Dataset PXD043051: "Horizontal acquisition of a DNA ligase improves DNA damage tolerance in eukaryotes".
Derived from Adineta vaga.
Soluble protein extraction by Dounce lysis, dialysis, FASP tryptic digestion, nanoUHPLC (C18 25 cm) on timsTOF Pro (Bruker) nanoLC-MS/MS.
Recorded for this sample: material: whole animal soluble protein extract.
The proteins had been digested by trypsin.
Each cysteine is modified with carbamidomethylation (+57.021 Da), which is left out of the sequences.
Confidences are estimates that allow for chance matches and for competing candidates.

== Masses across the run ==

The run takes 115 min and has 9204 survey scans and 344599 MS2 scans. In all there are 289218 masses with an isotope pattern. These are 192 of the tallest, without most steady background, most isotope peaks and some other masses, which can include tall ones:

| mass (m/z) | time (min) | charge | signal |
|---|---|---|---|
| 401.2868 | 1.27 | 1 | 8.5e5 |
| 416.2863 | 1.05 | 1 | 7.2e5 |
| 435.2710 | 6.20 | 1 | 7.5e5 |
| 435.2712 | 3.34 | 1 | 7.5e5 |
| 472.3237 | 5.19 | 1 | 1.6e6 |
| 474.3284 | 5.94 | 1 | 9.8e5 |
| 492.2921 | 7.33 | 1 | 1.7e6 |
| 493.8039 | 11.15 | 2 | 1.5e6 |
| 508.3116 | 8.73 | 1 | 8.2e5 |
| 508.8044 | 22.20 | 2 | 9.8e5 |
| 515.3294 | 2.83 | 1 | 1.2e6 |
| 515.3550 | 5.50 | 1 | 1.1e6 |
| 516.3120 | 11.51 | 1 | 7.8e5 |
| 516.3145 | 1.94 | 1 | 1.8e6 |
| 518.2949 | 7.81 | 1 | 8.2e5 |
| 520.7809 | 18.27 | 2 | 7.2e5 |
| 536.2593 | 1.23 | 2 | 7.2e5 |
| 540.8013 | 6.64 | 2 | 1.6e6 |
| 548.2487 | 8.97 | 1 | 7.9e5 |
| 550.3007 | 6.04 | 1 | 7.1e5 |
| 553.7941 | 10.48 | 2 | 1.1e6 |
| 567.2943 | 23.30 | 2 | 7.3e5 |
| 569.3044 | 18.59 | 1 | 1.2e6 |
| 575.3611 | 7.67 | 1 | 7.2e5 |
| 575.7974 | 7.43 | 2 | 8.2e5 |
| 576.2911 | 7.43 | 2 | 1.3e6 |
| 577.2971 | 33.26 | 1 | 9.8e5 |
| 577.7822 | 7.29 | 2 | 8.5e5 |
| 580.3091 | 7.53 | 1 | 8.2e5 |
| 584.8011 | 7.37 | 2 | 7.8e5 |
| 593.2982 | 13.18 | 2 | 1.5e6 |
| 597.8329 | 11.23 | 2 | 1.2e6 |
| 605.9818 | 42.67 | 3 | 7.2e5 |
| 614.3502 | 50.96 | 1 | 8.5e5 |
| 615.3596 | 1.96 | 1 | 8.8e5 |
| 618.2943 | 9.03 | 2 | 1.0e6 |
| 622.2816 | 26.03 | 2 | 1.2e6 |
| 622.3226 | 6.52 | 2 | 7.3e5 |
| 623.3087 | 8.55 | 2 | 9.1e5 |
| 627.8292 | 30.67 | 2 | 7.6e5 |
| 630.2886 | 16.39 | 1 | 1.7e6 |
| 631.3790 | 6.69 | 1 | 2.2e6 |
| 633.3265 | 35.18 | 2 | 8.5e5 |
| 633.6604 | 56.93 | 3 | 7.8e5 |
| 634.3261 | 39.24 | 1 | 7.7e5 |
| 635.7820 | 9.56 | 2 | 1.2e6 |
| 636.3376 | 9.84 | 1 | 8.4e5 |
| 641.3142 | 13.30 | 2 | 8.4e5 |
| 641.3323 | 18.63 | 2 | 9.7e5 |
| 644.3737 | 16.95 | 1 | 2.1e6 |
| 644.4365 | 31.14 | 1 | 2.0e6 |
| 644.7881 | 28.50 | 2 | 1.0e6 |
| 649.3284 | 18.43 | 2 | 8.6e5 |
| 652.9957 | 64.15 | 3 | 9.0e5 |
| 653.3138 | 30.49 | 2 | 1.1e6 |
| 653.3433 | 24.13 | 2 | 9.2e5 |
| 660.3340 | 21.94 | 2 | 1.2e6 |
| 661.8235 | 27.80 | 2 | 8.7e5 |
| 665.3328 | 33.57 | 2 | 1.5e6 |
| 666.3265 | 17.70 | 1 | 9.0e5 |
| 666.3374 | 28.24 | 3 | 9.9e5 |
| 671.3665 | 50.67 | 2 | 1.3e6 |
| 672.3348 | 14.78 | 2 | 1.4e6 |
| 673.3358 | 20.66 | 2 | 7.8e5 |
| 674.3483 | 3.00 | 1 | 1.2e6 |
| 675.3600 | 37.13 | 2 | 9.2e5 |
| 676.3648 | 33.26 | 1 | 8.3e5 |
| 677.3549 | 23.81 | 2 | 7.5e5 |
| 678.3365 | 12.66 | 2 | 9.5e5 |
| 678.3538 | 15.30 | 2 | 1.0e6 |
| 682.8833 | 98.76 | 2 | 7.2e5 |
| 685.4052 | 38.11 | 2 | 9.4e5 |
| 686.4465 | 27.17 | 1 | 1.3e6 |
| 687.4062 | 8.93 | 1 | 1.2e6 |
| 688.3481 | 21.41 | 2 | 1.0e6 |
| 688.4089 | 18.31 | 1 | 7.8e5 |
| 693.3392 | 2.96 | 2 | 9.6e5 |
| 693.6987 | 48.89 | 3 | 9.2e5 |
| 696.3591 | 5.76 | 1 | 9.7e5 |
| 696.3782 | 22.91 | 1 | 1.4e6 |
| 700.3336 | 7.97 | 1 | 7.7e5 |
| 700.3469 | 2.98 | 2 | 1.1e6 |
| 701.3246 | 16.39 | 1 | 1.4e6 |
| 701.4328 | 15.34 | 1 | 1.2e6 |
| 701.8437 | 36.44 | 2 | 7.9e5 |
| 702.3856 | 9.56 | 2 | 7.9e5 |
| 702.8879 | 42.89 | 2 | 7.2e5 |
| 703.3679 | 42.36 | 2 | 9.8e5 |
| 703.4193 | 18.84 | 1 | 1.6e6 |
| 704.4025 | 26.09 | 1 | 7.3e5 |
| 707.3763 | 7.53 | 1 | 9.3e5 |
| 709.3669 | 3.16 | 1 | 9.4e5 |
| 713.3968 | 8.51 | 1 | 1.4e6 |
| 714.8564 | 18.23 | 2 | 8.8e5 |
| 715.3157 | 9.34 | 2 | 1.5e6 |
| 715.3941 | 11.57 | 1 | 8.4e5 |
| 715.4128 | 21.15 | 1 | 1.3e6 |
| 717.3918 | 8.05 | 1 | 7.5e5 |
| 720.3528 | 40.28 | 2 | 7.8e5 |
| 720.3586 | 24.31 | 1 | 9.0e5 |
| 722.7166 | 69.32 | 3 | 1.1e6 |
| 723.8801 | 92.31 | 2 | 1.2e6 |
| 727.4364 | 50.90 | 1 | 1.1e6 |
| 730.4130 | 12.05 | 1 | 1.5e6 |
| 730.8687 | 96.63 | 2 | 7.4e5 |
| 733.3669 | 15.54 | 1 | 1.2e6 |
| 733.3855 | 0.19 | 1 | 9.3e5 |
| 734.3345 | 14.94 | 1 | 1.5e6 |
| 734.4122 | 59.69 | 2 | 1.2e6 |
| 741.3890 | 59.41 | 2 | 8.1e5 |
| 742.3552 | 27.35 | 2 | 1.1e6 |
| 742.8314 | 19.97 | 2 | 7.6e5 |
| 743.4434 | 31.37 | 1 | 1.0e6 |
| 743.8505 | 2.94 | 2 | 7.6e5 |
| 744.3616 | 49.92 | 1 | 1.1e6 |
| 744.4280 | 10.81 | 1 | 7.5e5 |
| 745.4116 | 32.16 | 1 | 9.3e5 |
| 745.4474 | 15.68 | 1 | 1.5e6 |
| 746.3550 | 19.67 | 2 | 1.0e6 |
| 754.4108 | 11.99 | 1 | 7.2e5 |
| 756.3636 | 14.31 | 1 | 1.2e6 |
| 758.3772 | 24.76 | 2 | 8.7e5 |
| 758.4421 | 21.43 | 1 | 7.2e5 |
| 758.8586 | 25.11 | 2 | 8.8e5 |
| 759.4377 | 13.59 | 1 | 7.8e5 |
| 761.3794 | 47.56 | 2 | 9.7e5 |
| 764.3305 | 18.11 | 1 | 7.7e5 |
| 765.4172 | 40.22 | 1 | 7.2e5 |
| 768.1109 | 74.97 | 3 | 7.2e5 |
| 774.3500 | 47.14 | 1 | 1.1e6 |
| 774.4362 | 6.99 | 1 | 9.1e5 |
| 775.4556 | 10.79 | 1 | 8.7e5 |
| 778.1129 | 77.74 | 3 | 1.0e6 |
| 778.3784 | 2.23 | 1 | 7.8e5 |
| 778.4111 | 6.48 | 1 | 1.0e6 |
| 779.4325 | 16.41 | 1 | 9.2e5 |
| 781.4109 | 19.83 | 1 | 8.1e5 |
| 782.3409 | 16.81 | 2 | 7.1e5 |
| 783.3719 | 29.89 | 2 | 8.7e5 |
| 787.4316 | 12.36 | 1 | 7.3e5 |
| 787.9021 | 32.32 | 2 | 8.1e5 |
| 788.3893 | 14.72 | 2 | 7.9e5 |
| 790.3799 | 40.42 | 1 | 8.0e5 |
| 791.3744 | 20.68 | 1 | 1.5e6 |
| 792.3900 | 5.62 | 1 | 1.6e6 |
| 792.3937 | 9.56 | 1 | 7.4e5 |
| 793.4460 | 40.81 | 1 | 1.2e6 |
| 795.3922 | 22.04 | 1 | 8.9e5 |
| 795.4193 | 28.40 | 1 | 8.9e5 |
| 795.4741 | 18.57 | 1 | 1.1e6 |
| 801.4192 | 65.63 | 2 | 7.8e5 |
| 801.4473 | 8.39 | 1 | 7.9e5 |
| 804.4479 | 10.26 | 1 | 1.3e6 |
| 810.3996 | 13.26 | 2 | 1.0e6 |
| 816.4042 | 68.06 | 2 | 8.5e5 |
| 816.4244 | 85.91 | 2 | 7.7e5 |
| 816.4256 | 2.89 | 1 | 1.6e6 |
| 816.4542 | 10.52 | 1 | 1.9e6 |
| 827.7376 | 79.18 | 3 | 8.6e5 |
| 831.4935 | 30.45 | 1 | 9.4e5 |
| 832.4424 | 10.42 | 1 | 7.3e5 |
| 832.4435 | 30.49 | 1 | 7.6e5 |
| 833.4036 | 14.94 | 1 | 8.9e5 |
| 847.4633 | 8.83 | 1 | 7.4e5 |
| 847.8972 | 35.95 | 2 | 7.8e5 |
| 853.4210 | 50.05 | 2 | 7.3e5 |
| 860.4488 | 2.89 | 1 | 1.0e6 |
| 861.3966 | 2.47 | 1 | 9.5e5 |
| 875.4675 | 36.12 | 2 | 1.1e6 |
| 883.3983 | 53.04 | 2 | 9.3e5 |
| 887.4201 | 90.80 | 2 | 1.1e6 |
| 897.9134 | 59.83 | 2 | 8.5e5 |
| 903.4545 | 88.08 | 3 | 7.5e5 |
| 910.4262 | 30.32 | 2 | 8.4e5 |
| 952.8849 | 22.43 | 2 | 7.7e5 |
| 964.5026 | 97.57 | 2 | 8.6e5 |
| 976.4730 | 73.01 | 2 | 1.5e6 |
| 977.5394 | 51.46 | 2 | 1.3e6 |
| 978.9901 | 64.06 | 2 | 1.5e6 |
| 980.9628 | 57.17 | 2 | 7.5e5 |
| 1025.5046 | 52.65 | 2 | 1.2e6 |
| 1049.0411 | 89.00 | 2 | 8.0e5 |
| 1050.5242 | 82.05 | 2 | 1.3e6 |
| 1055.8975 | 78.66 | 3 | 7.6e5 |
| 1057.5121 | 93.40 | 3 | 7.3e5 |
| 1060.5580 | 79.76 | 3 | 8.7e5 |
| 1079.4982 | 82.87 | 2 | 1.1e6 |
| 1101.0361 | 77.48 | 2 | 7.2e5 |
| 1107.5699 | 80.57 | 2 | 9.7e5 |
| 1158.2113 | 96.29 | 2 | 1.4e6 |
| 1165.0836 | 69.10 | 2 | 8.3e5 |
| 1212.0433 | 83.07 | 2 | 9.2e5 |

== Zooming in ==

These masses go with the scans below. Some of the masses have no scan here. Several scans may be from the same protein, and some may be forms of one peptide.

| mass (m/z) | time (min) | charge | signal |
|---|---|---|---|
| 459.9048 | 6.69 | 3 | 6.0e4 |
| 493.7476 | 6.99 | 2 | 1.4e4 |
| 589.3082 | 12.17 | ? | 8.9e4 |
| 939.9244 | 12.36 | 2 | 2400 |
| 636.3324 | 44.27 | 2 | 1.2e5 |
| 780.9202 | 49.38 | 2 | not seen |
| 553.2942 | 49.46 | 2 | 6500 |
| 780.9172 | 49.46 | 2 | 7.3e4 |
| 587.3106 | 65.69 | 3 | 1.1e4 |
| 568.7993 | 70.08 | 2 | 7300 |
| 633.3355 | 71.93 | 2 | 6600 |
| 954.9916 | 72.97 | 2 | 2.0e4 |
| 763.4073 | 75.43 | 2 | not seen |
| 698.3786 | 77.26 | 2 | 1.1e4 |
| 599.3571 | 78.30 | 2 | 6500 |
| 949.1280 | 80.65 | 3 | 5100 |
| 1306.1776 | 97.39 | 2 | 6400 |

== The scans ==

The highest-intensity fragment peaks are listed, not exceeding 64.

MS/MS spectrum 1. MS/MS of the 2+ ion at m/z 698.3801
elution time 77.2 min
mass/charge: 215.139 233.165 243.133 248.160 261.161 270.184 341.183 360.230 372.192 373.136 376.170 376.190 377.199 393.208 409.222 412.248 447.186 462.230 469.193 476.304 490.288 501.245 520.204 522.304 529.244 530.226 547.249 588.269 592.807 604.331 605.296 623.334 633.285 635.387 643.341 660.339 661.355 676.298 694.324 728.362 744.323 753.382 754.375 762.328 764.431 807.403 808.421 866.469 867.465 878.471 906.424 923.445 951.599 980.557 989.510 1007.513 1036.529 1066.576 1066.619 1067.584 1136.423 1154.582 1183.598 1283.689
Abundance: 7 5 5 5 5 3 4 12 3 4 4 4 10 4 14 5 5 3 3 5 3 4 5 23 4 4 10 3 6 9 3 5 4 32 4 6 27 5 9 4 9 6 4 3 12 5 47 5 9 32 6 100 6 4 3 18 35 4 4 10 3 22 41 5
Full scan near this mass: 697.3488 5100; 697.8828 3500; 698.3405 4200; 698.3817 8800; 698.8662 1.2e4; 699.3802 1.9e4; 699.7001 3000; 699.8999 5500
Peak identities: 248.160 is y2 | 377.199 is y3 | 490.288 is y4 | 604.331 is y5 | 661.355 is y6 | 808.421 is y7 | 923.445 is y8 | 462.230 is y8++ | 1036.529 is y9 | 1183.598 is y10 | 360.230 is b3 | 643.341 is y6-H2O | 906.424 is y8-NH3 | 215.139 is internal IE-CO | 233.165 is internal FI-CO | 243.133 is internal IE | 261.161 is internal FI
First choice: IVFIDFGNIETK (0.99)

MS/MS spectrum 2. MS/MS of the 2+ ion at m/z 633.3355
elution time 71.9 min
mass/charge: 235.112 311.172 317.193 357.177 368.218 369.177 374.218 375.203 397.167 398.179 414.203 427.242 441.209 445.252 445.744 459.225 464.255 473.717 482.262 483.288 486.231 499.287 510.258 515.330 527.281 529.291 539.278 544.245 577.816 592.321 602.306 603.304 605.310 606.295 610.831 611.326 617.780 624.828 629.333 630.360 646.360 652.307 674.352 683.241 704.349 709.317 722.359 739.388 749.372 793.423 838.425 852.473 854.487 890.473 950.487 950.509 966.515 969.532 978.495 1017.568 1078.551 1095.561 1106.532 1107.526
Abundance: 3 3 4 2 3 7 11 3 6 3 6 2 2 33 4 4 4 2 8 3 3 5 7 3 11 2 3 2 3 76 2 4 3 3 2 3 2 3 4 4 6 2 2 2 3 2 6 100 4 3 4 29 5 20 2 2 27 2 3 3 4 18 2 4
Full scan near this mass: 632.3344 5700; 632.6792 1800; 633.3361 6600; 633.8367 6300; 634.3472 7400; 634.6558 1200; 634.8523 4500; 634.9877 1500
Peak identities: 317.193 is y3 | 374.218 is y4 | 445.252 is y5 | 592.321 is y6 | 739.388 is y7 | 852.473 is y8 | 966.515 is y9 | 1095.561 is y10 | 414.203 is b4 | 527.281 is b5 | 674.352 is b6 | 722.359 is y7-NH3 | 539.278 is y10-H2O++ | 397.167 is b4-NH3 | 510.258 is b5-NH3 | 499.287 is a5 | 646.360 is a6 | 624.828 is p-NH3++ | 357.177 is internal IEN | 375.203 is internal NLF
First choice: GIENLFFAGAAR (0.99)

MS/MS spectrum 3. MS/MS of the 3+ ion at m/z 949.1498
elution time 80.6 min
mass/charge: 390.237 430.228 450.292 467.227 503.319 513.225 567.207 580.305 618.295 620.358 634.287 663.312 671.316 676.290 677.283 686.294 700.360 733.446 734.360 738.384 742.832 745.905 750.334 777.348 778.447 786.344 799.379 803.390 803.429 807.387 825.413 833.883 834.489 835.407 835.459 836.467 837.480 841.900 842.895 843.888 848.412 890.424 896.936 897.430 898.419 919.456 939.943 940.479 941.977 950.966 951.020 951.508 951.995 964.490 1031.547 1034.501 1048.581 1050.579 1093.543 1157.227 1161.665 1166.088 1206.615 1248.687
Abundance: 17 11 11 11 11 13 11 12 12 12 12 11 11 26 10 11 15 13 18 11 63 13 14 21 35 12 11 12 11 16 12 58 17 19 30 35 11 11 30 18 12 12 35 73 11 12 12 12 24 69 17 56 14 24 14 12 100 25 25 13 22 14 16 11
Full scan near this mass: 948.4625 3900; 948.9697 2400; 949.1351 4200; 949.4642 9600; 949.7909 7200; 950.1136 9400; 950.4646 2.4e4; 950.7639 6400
Peak identities: no assignments
First choice: no confident match

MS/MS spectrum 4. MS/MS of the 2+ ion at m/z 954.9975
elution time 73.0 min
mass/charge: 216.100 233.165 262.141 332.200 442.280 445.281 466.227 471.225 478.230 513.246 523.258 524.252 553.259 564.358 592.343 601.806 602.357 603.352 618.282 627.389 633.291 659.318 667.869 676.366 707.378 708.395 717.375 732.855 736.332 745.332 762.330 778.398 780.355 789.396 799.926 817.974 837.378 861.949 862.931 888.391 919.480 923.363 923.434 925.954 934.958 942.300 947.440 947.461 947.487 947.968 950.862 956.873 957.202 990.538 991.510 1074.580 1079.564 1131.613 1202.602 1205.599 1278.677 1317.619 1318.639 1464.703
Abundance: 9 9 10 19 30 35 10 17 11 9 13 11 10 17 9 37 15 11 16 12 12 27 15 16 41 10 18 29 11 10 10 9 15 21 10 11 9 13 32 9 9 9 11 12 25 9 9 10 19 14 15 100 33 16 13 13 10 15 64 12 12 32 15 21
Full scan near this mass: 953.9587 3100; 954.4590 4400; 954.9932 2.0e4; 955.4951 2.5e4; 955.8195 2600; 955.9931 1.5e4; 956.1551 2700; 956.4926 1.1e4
Peak identities: 478.230 is y4 | 676.366 is y6 | 919.480 is y8 | 990.538 is y9 | 1202.602 is y11 | 601.806 is y11++ | 1317.619 is y12 | 659.318 is y12++ | 1464.703 is y13 | 732.855 is y13++ | 789.396 is y14++ | 862.931 is y15++ | 332.200 is b3 | 445.281 is b4 | 592.343 is b5 | 707.378 is b6 | 564.358 is a5 | 523.258 is internal FLFD
First choice: AIFLFDPDAKDVVDTSR (0.99)

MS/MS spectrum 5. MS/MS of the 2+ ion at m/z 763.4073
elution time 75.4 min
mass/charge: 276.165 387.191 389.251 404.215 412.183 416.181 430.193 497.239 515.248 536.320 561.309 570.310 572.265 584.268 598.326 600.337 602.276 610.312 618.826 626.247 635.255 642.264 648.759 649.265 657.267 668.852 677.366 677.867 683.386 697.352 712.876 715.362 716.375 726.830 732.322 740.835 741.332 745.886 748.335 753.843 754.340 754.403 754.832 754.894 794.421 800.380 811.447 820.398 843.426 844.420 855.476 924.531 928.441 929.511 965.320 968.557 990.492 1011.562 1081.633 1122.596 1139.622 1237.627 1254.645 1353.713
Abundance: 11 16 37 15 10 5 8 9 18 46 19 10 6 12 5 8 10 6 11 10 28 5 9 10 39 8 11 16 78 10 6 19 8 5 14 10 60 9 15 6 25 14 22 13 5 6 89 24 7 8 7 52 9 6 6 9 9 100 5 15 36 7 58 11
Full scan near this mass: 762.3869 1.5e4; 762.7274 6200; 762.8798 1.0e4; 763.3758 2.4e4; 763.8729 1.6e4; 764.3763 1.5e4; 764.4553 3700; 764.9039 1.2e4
Peak identities: 276.165 is y2 | 389.251 is y3 | 536.320 is y4 | 683.386 is y5 | 811.447 is y6 | 924.531 is y7 | 1011.562 is y8 | 1139.622 is y9 | 570.310 is y9++ | 1254.645 is y10 | 1353.713 is y11 | 677.366 is y11++ | 712.876 is y12++ | 387.191 is b4 | 515.248 is b5 | 602.276 is b6 | 715.362 is b7 | 843.426 is b8 | 990.492 is b9 | 794.421 is y6-NH3 | 1122.596 is y9-NH3 | 561.309 is y9-H2O++ | 1237.627 is y10-NH3 | 618.826 is y10-H2O++ | 668.852 is y11-NH3++ | 497.239 is b5-H2O | 584.268 is b6-H2O | 697.352 is b7-H2O | 754.403 is p-H2O++ | 754.894 is p-NH3++ | 430.193 is internal VDQS | 677.867 is y11++ 13C
First choice: TAVDQSLQFFITR (0.99)

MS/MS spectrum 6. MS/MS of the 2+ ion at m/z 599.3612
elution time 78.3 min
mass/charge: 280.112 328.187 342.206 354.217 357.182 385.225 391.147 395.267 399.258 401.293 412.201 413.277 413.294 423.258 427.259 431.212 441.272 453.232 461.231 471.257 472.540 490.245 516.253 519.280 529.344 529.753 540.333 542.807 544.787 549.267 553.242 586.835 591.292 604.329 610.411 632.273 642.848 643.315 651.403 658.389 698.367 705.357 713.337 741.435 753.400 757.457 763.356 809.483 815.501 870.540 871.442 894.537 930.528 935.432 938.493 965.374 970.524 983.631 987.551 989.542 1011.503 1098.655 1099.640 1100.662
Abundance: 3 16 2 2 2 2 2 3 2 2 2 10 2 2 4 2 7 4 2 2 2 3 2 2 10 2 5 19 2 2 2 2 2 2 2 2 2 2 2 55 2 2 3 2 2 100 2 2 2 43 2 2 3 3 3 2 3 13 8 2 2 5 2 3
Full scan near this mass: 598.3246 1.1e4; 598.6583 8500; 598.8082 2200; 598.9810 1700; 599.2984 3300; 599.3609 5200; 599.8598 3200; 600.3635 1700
Peak identities: 401.293 is y3 | 529.344 is y4 | 658.389 is y5 | 757.457 is y6 | 870.540 is y7 | 983.631 is y8 | 1098.655 is y9 | 328.187 is b3 | 441.272 is b4 | 540.333 is b5 | 427.259 is y7-NH3++ | 423.258 is b4-H2O | 413.277 is a4
First choice: VDLLVEQILR (0.99)

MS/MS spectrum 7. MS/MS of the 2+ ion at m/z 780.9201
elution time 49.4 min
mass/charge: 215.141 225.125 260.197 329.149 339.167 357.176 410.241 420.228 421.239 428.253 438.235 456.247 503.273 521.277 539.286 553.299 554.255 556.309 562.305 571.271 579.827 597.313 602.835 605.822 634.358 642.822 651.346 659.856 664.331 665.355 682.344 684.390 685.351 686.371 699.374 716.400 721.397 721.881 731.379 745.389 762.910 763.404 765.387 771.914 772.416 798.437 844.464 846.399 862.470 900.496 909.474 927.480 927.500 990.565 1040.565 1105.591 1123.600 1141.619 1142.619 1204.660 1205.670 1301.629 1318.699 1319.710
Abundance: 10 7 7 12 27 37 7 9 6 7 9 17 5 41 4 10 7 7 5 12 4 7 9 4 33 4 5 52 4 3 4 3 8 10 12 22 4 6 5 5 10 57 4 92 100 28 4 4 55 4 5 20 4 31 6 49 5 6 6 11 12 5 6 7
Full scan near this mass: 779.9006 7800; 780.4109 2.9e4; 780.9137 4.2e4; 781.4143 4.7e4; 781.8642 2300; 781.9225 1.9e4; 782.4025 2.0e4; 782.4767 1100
Peak identities: 260.197 is y2 | 420.228 is y3 | 521.277 is y4 | 634.358 is y5 | 763.404 is y6 | 862.470 is y7 | 990.565 is y8 | 1105.591 is y9 | 553.299 is y9++ | 1204.660 is y10 | 602.835 is y10++ | 1318.699 is y11 | 659.856 is y11++ | 716.400 is y12++ | 357.176 is b3 | 456.247 is b4 | 571.271 is b5 | 699.374 is b6 | 798.437 is b7 | 927.480 is b8 | 1040.565 is b9 | 1141.619 is b10 | 1301.629 is b11 | 503.273 is y4-H2O | 745.389 is y6-H2O | 844.464 is y7-H2O | 651.346 is y11-NH3++ | 225.125 is b2-H2O | 339.167 is b3-H2O | 438.235 is b4-H2O | 554.255 is b5-NH3 | 682.344 is b6-NH3 | 909.474 is b8-H2O | 1123.600 is b10-H2O | 562.305 is b10-H2O++ | 215.141 is a2 | 428.253 is a4 | 771.914 is p-H2O++ | 772.416 is p-NH3++ | 329.149 is internal NVD | 1142.619 is b10 13C | 1205.670 is y10 13C | 1319.710 is y11 13C
First choice: ELNVDKVEITCLK (0.50); ELNVDKVEITCIK (0.50)

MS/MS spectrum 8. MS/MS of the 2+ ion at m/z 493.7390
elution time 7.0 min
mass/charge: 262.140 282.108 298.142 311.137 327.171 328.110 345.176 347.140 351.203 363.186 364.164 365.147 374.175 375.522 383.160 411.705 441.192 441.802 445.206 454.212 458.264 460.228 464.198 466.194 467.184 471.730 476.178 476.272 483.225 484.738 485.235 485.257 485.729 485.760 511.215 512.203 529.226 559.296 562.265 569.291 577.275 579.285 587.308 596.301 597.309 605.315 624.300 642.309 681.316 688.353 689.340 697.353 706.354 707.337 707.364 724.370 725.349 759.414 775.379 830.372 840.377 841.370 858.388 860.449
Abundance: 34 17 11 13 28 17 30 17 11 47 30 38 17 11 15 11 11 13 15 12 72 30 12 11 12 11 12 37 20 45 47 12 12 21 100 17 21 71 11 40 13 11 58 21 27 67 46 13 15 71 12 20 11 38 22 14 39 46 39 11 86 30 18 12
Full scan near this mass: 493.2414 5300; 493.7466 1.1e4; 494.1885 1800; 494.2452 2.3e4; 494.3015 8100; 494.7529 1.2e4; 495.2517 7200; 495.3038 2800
Peak identities: no assignments
First choice: not identified

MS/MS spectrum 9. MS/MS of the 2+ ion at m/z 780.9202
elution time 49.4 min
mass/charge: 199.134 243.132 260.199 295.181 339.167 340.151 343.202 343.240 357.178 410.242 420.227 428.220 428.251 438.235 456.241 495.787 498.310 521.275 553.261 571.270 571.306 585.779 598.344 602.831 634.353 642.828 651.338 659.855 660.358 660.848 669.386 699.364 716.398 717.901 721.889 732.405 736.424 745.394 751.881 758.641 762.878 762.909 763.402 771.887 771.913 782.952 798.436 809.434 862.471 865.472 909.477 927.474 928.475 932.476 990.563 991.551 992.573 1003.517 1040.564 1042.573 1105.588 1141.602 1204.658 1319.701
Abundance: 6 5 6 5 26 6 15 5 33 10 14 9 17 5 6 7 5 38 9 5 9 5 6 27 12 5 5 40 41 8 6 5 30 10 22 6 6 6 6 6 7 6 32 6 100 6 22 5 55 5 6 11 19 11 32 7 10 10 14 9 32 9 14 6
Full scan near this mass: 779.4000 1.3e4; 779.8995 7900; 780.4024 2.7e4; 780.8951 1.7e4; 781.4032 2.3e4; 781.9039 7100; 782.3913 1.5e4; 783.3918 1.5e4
Peak identities: 260.199 is y2 | 420.227 is y3 | 521.275 is y4 | 634.353 is y5 | 763.402 is y6 | 862.471 is y7 | 990.563 is y8 | 495.787 is y8++ | 1105.588 is y9 | 1204.658 is y10 | 602.831 is y10++ | 659.855 is y11++ | 716.398 is y12++ | 243.132 is b2 | 357.178 is b3 | 456.241 is b4 | 571.270 is b5 | 699.364 is b6 | 798.436 is b7 | 927.474 is b8 | 1040.564 is b9 | 1141.602 is b10 | 571.306 is b10++ | 745.394 is y6-H2O | 651.338 is y11-NH3++ | 339.167 is b3-H2O | 340.151 is b3-NH3 | 438.235 is b4-H2O | 553.261 is b5-H2O | 909.477 is b8-H2O | 428.251 is a4 | 771.913 is p-H2O++ | 660.358 is y11++ 13C
First choice: ELNVDKVEITCLK (0.50); ELNVDKVEITCIK (0.50)

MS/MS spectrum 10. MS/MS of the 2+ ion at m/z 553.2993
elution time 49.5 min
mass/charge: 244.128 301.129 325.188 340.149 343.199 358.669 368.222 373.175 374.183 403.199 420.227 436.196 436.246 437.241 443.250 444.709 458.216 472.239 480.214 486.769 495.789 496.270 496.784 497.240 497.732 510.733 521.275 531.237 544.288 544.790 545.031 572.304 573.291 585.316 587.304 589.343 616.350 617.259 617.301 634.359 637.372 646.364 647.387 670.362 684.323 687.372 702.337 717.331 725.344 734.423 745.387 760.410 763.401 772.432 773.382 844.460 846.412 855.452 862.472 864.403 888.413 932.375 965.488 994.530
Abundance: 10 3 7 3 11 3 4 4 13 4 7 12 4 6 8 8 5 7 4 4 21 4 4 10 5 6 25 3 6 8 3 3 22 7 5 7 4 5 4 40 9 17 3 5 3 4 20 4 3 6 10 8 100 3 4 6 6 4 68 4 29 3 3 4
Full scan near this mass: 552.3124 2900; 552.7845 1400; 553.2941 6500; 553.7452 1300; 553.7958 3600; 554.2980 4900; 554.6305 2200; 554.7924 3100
Peak identities: 420.227 is y3 | 521.275 is y4 | 634.359 is y5 | 763.401 is y6 | 862.472 is y7 | 495.789 is y8++ | 244.128 is b2 | 343.199 is b3 | 472.239 is b4 | 585.316 is b5 | 846.412 is b7 | 403.199 is y3-NH3 | 616.350 is y5-H2O | 745.387 is y6-H2O | 844.460 is y7-H2O | 325.188 is b3-H2O | 544.288 is p-H2O++ | 544.790 is p-NH3++ | 443.250 is internal VEIT
First choice: DKVEITCLK (0.50); DKVEITCIK (0.50)

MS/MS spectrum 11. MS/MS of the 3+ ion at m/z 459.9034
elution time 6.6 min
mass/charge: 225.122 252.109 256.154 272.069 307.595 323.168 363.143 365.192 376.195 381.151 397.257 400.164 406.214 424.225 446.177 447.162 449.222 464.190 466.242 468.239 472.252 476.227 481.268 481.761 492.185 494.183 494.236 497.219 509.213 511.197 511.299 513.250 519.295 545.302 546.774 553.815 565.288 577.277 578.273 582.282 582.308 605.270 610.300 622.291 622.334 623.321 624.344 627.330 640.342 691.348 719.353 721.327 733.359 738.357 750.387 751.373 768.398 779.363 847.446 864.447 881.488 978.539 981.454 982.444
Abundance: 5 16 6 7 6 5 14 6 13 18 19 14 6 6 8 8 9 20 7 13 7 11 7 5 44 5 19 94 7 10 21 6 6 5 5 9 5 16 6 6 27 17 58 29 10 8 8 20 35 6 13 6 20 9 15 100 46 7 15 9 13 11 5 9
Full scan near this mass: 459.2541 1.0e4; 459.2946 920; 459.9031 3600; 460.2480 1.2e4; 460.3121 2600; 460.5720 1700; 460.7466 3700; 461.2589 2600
Peak identities: no assignments
First choice: no confident match

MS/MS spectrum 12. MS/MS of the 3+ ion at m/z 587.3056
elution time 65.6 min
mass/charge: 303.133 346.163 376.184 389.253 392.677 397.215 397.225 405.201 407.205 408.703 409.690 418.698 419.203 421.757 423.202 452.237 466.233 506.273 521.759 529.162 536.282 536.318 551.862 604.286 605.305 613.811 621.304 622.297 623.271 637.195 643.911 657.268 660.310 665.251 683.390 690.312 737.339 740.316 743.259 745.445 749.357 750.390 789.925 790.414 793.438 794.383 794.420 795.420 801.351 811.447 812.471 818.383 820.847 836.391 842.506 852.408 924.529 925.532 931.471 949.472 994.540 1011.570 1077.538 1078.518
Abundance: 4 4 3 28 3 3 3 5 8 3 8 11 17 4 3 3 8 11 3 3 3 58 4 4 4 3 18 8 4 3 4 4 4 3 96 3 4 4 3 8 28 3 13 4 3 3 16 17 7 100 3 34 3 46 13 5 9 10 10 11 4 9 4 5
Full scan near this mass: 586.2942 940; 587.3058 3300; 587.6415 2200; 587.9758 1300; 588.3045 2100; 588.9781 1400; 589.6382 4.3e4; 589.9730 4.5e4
Compared with scan 5, the neutral mass is about 234.09 Da heavier. Shared peaks include that scan's y3, y4, y5, y6, y7 and y8. Moved by the same mass: that scan's b5 to 749.357 (b7 here), b7 to 949.472 (b9 here), b8 to 1077.538 (b10 here).
Peak identities: 389.253 is y3 | 536.318 is y4 | 683.390 is y5 | 811.447 is y6 | 924.529 is y7 | 1011.570 is y8 | 407.205 is b4 | 506.273 is b5 | 621.304 is b6 | 749.357 is b7 | 836.391 is b8 | 418.698 is b8++ | 949.472 is b9 | 1077.538 is b10 | 793.438 is y6-H2O | 794.420 is y6-NH3 | 397.225 is y6-H2O++ | 994.540 is y8-NH3 | 818.383 is b8-H2O | 409.690 is b8-H2O++ | 931.471 is b9-H2O | 466.233 is b9-H2O++ | 604.286 is b11-NH3++ | 423.202 is internal QFF | 925.532 is y7 13C
First choice: PHTAVDQSLQFFITR (0.99)

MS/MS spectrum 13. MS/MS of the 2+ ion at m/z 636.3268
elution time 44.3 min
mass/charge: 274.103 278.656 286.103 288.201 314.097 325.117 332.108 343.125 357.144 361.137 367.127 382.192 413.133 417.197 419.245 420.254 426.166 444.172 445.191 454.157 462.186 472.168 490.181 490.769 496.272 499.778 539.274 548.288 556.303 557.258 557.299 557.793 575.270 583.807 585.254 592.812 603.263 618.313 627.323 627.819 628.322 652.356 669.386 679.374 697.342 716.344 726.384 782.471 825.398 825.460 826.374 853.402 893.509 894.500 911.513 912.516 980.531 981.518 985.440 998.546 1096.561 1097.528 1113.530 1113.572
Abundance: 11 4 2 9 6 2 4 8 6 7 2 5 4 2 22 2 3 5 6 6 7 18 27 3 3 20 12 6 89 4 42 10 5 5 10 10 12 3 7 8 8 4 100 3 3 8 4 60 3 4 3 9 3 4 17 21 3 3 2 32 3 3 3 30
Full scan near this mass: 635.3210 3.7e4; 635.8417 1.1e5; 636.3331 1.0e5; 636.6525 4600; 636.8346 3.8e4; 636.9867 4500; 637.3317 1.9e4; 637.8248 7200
Peak identities: 288.201 is y2 | 419.245 is y3 | 556.303 is y4 | 669.386 is y5 | 782.471 is y6 | 911.513 is y7 | 998.546 is y8 | 499.778 is y8++ | 1113.572 is y9 | 557.299 is y9++ | 592.812 is y10++ | 274.103 is b3 | 361.137 is b4 | 490.181 is b5 | 603.263 is b6 | 716.344 is b7 | 853.402 is b8 | 1097.528 is b10 | 539.274 is y4-NH3 | 652.356 is y5-NH3 | 893.509 is y7-H2O | 980.531 is y8-H2O | 981.518 is y8-NH3 | 490.769 is y8-H2O++ | 1096.561 is y9-NH3 | 548.288 is y9-H2O++ | 583.807 is y10-H2O++ | 343.125 is b4-H2O | 472.168 is b5-H2O | 585.254 is b6-H2O | 462.186 is a5 | 575.270 is a6 | 627.323 is p-H2O++ | 627.819 is p-NH3++ | 314.097 is internal DSE-H2O | 332.108 is internal DSE | 382.192 is internal IHM | 445.191 is internal DSEI | 628.322 is p-NH3++ 13C
First choice: SADSEIIHMIR (0.99)

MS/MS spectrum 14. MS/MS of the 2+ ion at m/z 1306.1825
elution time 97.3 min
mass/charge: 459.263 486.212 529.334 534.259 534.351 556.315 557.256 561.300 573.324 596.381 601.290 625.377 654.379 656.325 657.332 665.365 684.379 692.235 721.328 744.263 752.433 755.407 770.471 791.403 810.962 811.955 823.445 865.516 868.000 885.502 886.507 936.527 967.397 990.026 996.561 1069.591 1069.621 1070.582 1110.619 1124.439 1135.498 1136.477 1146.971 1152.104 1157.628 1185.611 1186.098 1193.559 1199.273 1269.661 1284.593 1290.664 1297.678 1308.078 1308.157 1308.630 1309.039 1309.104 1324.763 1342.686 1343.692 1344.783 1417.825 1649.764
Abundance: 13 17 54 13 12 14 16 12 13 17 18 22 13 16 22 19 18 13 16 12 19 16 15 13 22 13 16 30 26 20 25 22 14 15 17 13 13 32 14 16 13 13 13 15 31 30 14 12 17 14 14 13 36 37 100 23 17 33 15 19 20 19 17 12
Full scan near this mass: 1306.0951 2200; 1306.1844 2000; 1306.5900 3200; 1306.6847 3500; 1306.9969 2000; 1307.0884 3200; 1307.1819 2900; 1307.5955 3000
Peak identities: 529.334 is y5 | 885.502 is y9 | 1069.591 is y11 | 1342.686 is y13 | 1185.611 is y22++ | 752.433 is b7 | 865.516 is b8 | 996.561 is b9 | 1269.661 is b11 | 1297.678 is p-NH3++ | 1343.692 is y13 13C
First choice: QLPVISNIMSWWSPSPTASPLATK (0.45); anything else (0.55)

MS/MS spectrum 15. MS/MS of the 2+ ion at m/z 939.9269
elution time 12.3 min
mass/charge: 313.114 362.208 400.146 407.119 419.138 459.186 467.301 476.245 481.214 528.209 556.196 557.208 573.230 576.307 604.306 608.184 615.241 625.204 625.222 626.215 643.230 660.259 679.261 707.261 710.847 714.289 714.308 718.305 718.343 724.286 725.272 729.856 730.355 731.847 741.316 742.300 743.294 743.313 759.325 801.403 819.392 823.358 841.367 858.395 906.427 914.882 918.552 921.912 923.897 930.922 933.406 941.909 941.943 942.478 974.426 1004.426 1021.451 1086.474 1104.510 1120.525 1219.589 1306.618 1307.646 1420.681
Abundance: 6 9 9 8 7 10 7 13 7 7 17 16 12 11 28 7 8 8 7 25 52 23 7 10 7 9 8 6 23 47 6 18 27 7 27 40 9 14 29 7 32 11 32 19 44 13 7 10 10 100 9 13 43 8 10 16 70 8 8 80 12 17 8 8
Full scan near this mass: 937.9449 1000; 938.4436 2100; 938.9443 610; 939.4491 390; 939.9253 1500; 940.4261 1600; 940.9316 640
Peak identities: no assignments
First choice: no reliable match

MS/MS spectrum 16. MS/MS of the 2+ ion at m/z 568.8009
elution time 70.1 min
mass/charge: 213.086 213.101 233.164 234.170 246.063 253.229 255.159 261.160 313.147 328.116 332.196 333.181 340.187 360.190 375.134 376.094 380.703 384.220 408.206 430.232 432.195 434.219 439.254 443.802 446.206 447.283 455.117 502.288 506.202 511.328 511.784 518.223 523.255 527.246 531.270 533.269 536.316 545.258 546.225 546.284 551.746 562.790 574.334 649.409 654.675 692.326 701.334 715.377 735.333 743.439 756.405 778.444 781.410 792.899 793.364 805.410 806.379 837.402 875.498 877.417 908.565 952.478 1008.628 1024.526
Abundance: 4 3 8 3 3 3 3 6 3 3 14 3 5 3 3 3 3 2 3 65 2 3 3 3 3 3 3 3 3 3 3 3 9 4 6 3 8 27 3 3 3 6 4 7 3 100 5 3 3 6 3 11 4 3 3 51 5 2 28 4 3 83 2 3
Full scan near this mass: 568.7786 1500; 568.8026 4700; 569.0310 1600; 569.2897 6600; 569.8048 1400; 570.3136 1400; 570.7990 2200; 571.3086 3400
Peak identities: 333.181 is y3 | 430.232 is y4 | 545.258 is y5 | 692.326 is y6 | 805.410 is y7 | 952.478 is y8 | 332.196 is b3 | 527.246 is y5-H2O | 213.086 is internal DP | 233.164 is internal IF-CO | 261.160 is internal IF | 328.116 is internal DPD | 523.255 is internal FLFD
First choice: AIFLFDPDAK (0.95)

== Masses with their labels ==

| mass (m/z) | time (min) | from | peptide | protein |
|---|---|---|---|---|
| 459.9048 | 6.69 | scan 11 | unknown | - |
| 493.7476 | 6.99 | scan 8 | unknown | - |
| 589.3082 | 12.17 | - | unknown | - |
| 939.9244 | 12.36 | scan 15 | unknown | - |
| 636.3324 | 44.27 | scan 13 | SADSEIIHMIR | Retinoid X receptor (A0A814SSD5) |
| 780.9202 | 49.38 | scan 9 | ELNVDKVEITCLK (I or L uncertain) | Retinoid X receptor (A0A814SSD5) |
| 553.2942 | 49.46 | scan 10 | DKVEITCLK (I or L uncertain) | Retinoid X receptor (A0A814SSD5) |
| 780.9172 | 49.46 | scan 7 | ELNVDKVEITCLK (I or L uncertain) | Retinoid X receptor (A0A814SSD5) |
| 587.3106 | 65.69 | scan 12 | PHTAVDQSLQFFITR | Retinoid X receptor (A0A814SSD5) |
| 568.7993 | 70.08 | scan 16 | AIFLFDPDAK | Retinoid X receptor (A0A814SSD5) |
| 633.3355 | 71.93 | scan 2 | GIENLFFAGAAR | Retinoid X receptor (A0A814SSD5) |
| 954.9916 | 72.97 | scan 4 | AIFLFDPDAKDVVDTSR | Retinoid X receptor (A0A814SSD5) |
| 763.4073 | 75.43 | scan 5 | TAVDQSLQFFITR | Retinoid X receptor (A0A814SSD5) |
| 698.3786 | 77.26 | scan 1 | IVFIDFGNIETK | Tudor domain-containing protein (A0A815Y364) |
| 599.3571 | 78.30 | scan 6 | VDLLVEQILR | Tudor domain-containing protein (A0A815Y364) |
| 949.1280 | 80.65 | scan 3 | unknown | - |
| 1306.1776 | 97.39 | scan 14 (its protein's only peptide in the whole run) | QLPVISNIMSWWSPSPTASPLATK (only a guess) | Pyridoxal-dependent decarboxylase domain-containing protein 1 (A0A814GNV1), if the peptide is right (rests on one peptide) |

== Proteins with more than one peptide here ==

- Scans 1 and 6: 2 peptides of Tudor domain-containing protein (EDS130_LOCUS8752, A0A815Y364, Adineta ricciae). These scans cover residues 83-92 and 378-389 of its 517 residues.
- Scans 2, 4, 5, 7, 9, 10, 12, 13 and 16: 8 peptides of Retinoid X receptor (EDS130_LOCUS9710, A0A814SSD5, Adineta ricciae). These scans cover residues 304-318, 329-358 and 402-424 of its 428 residues.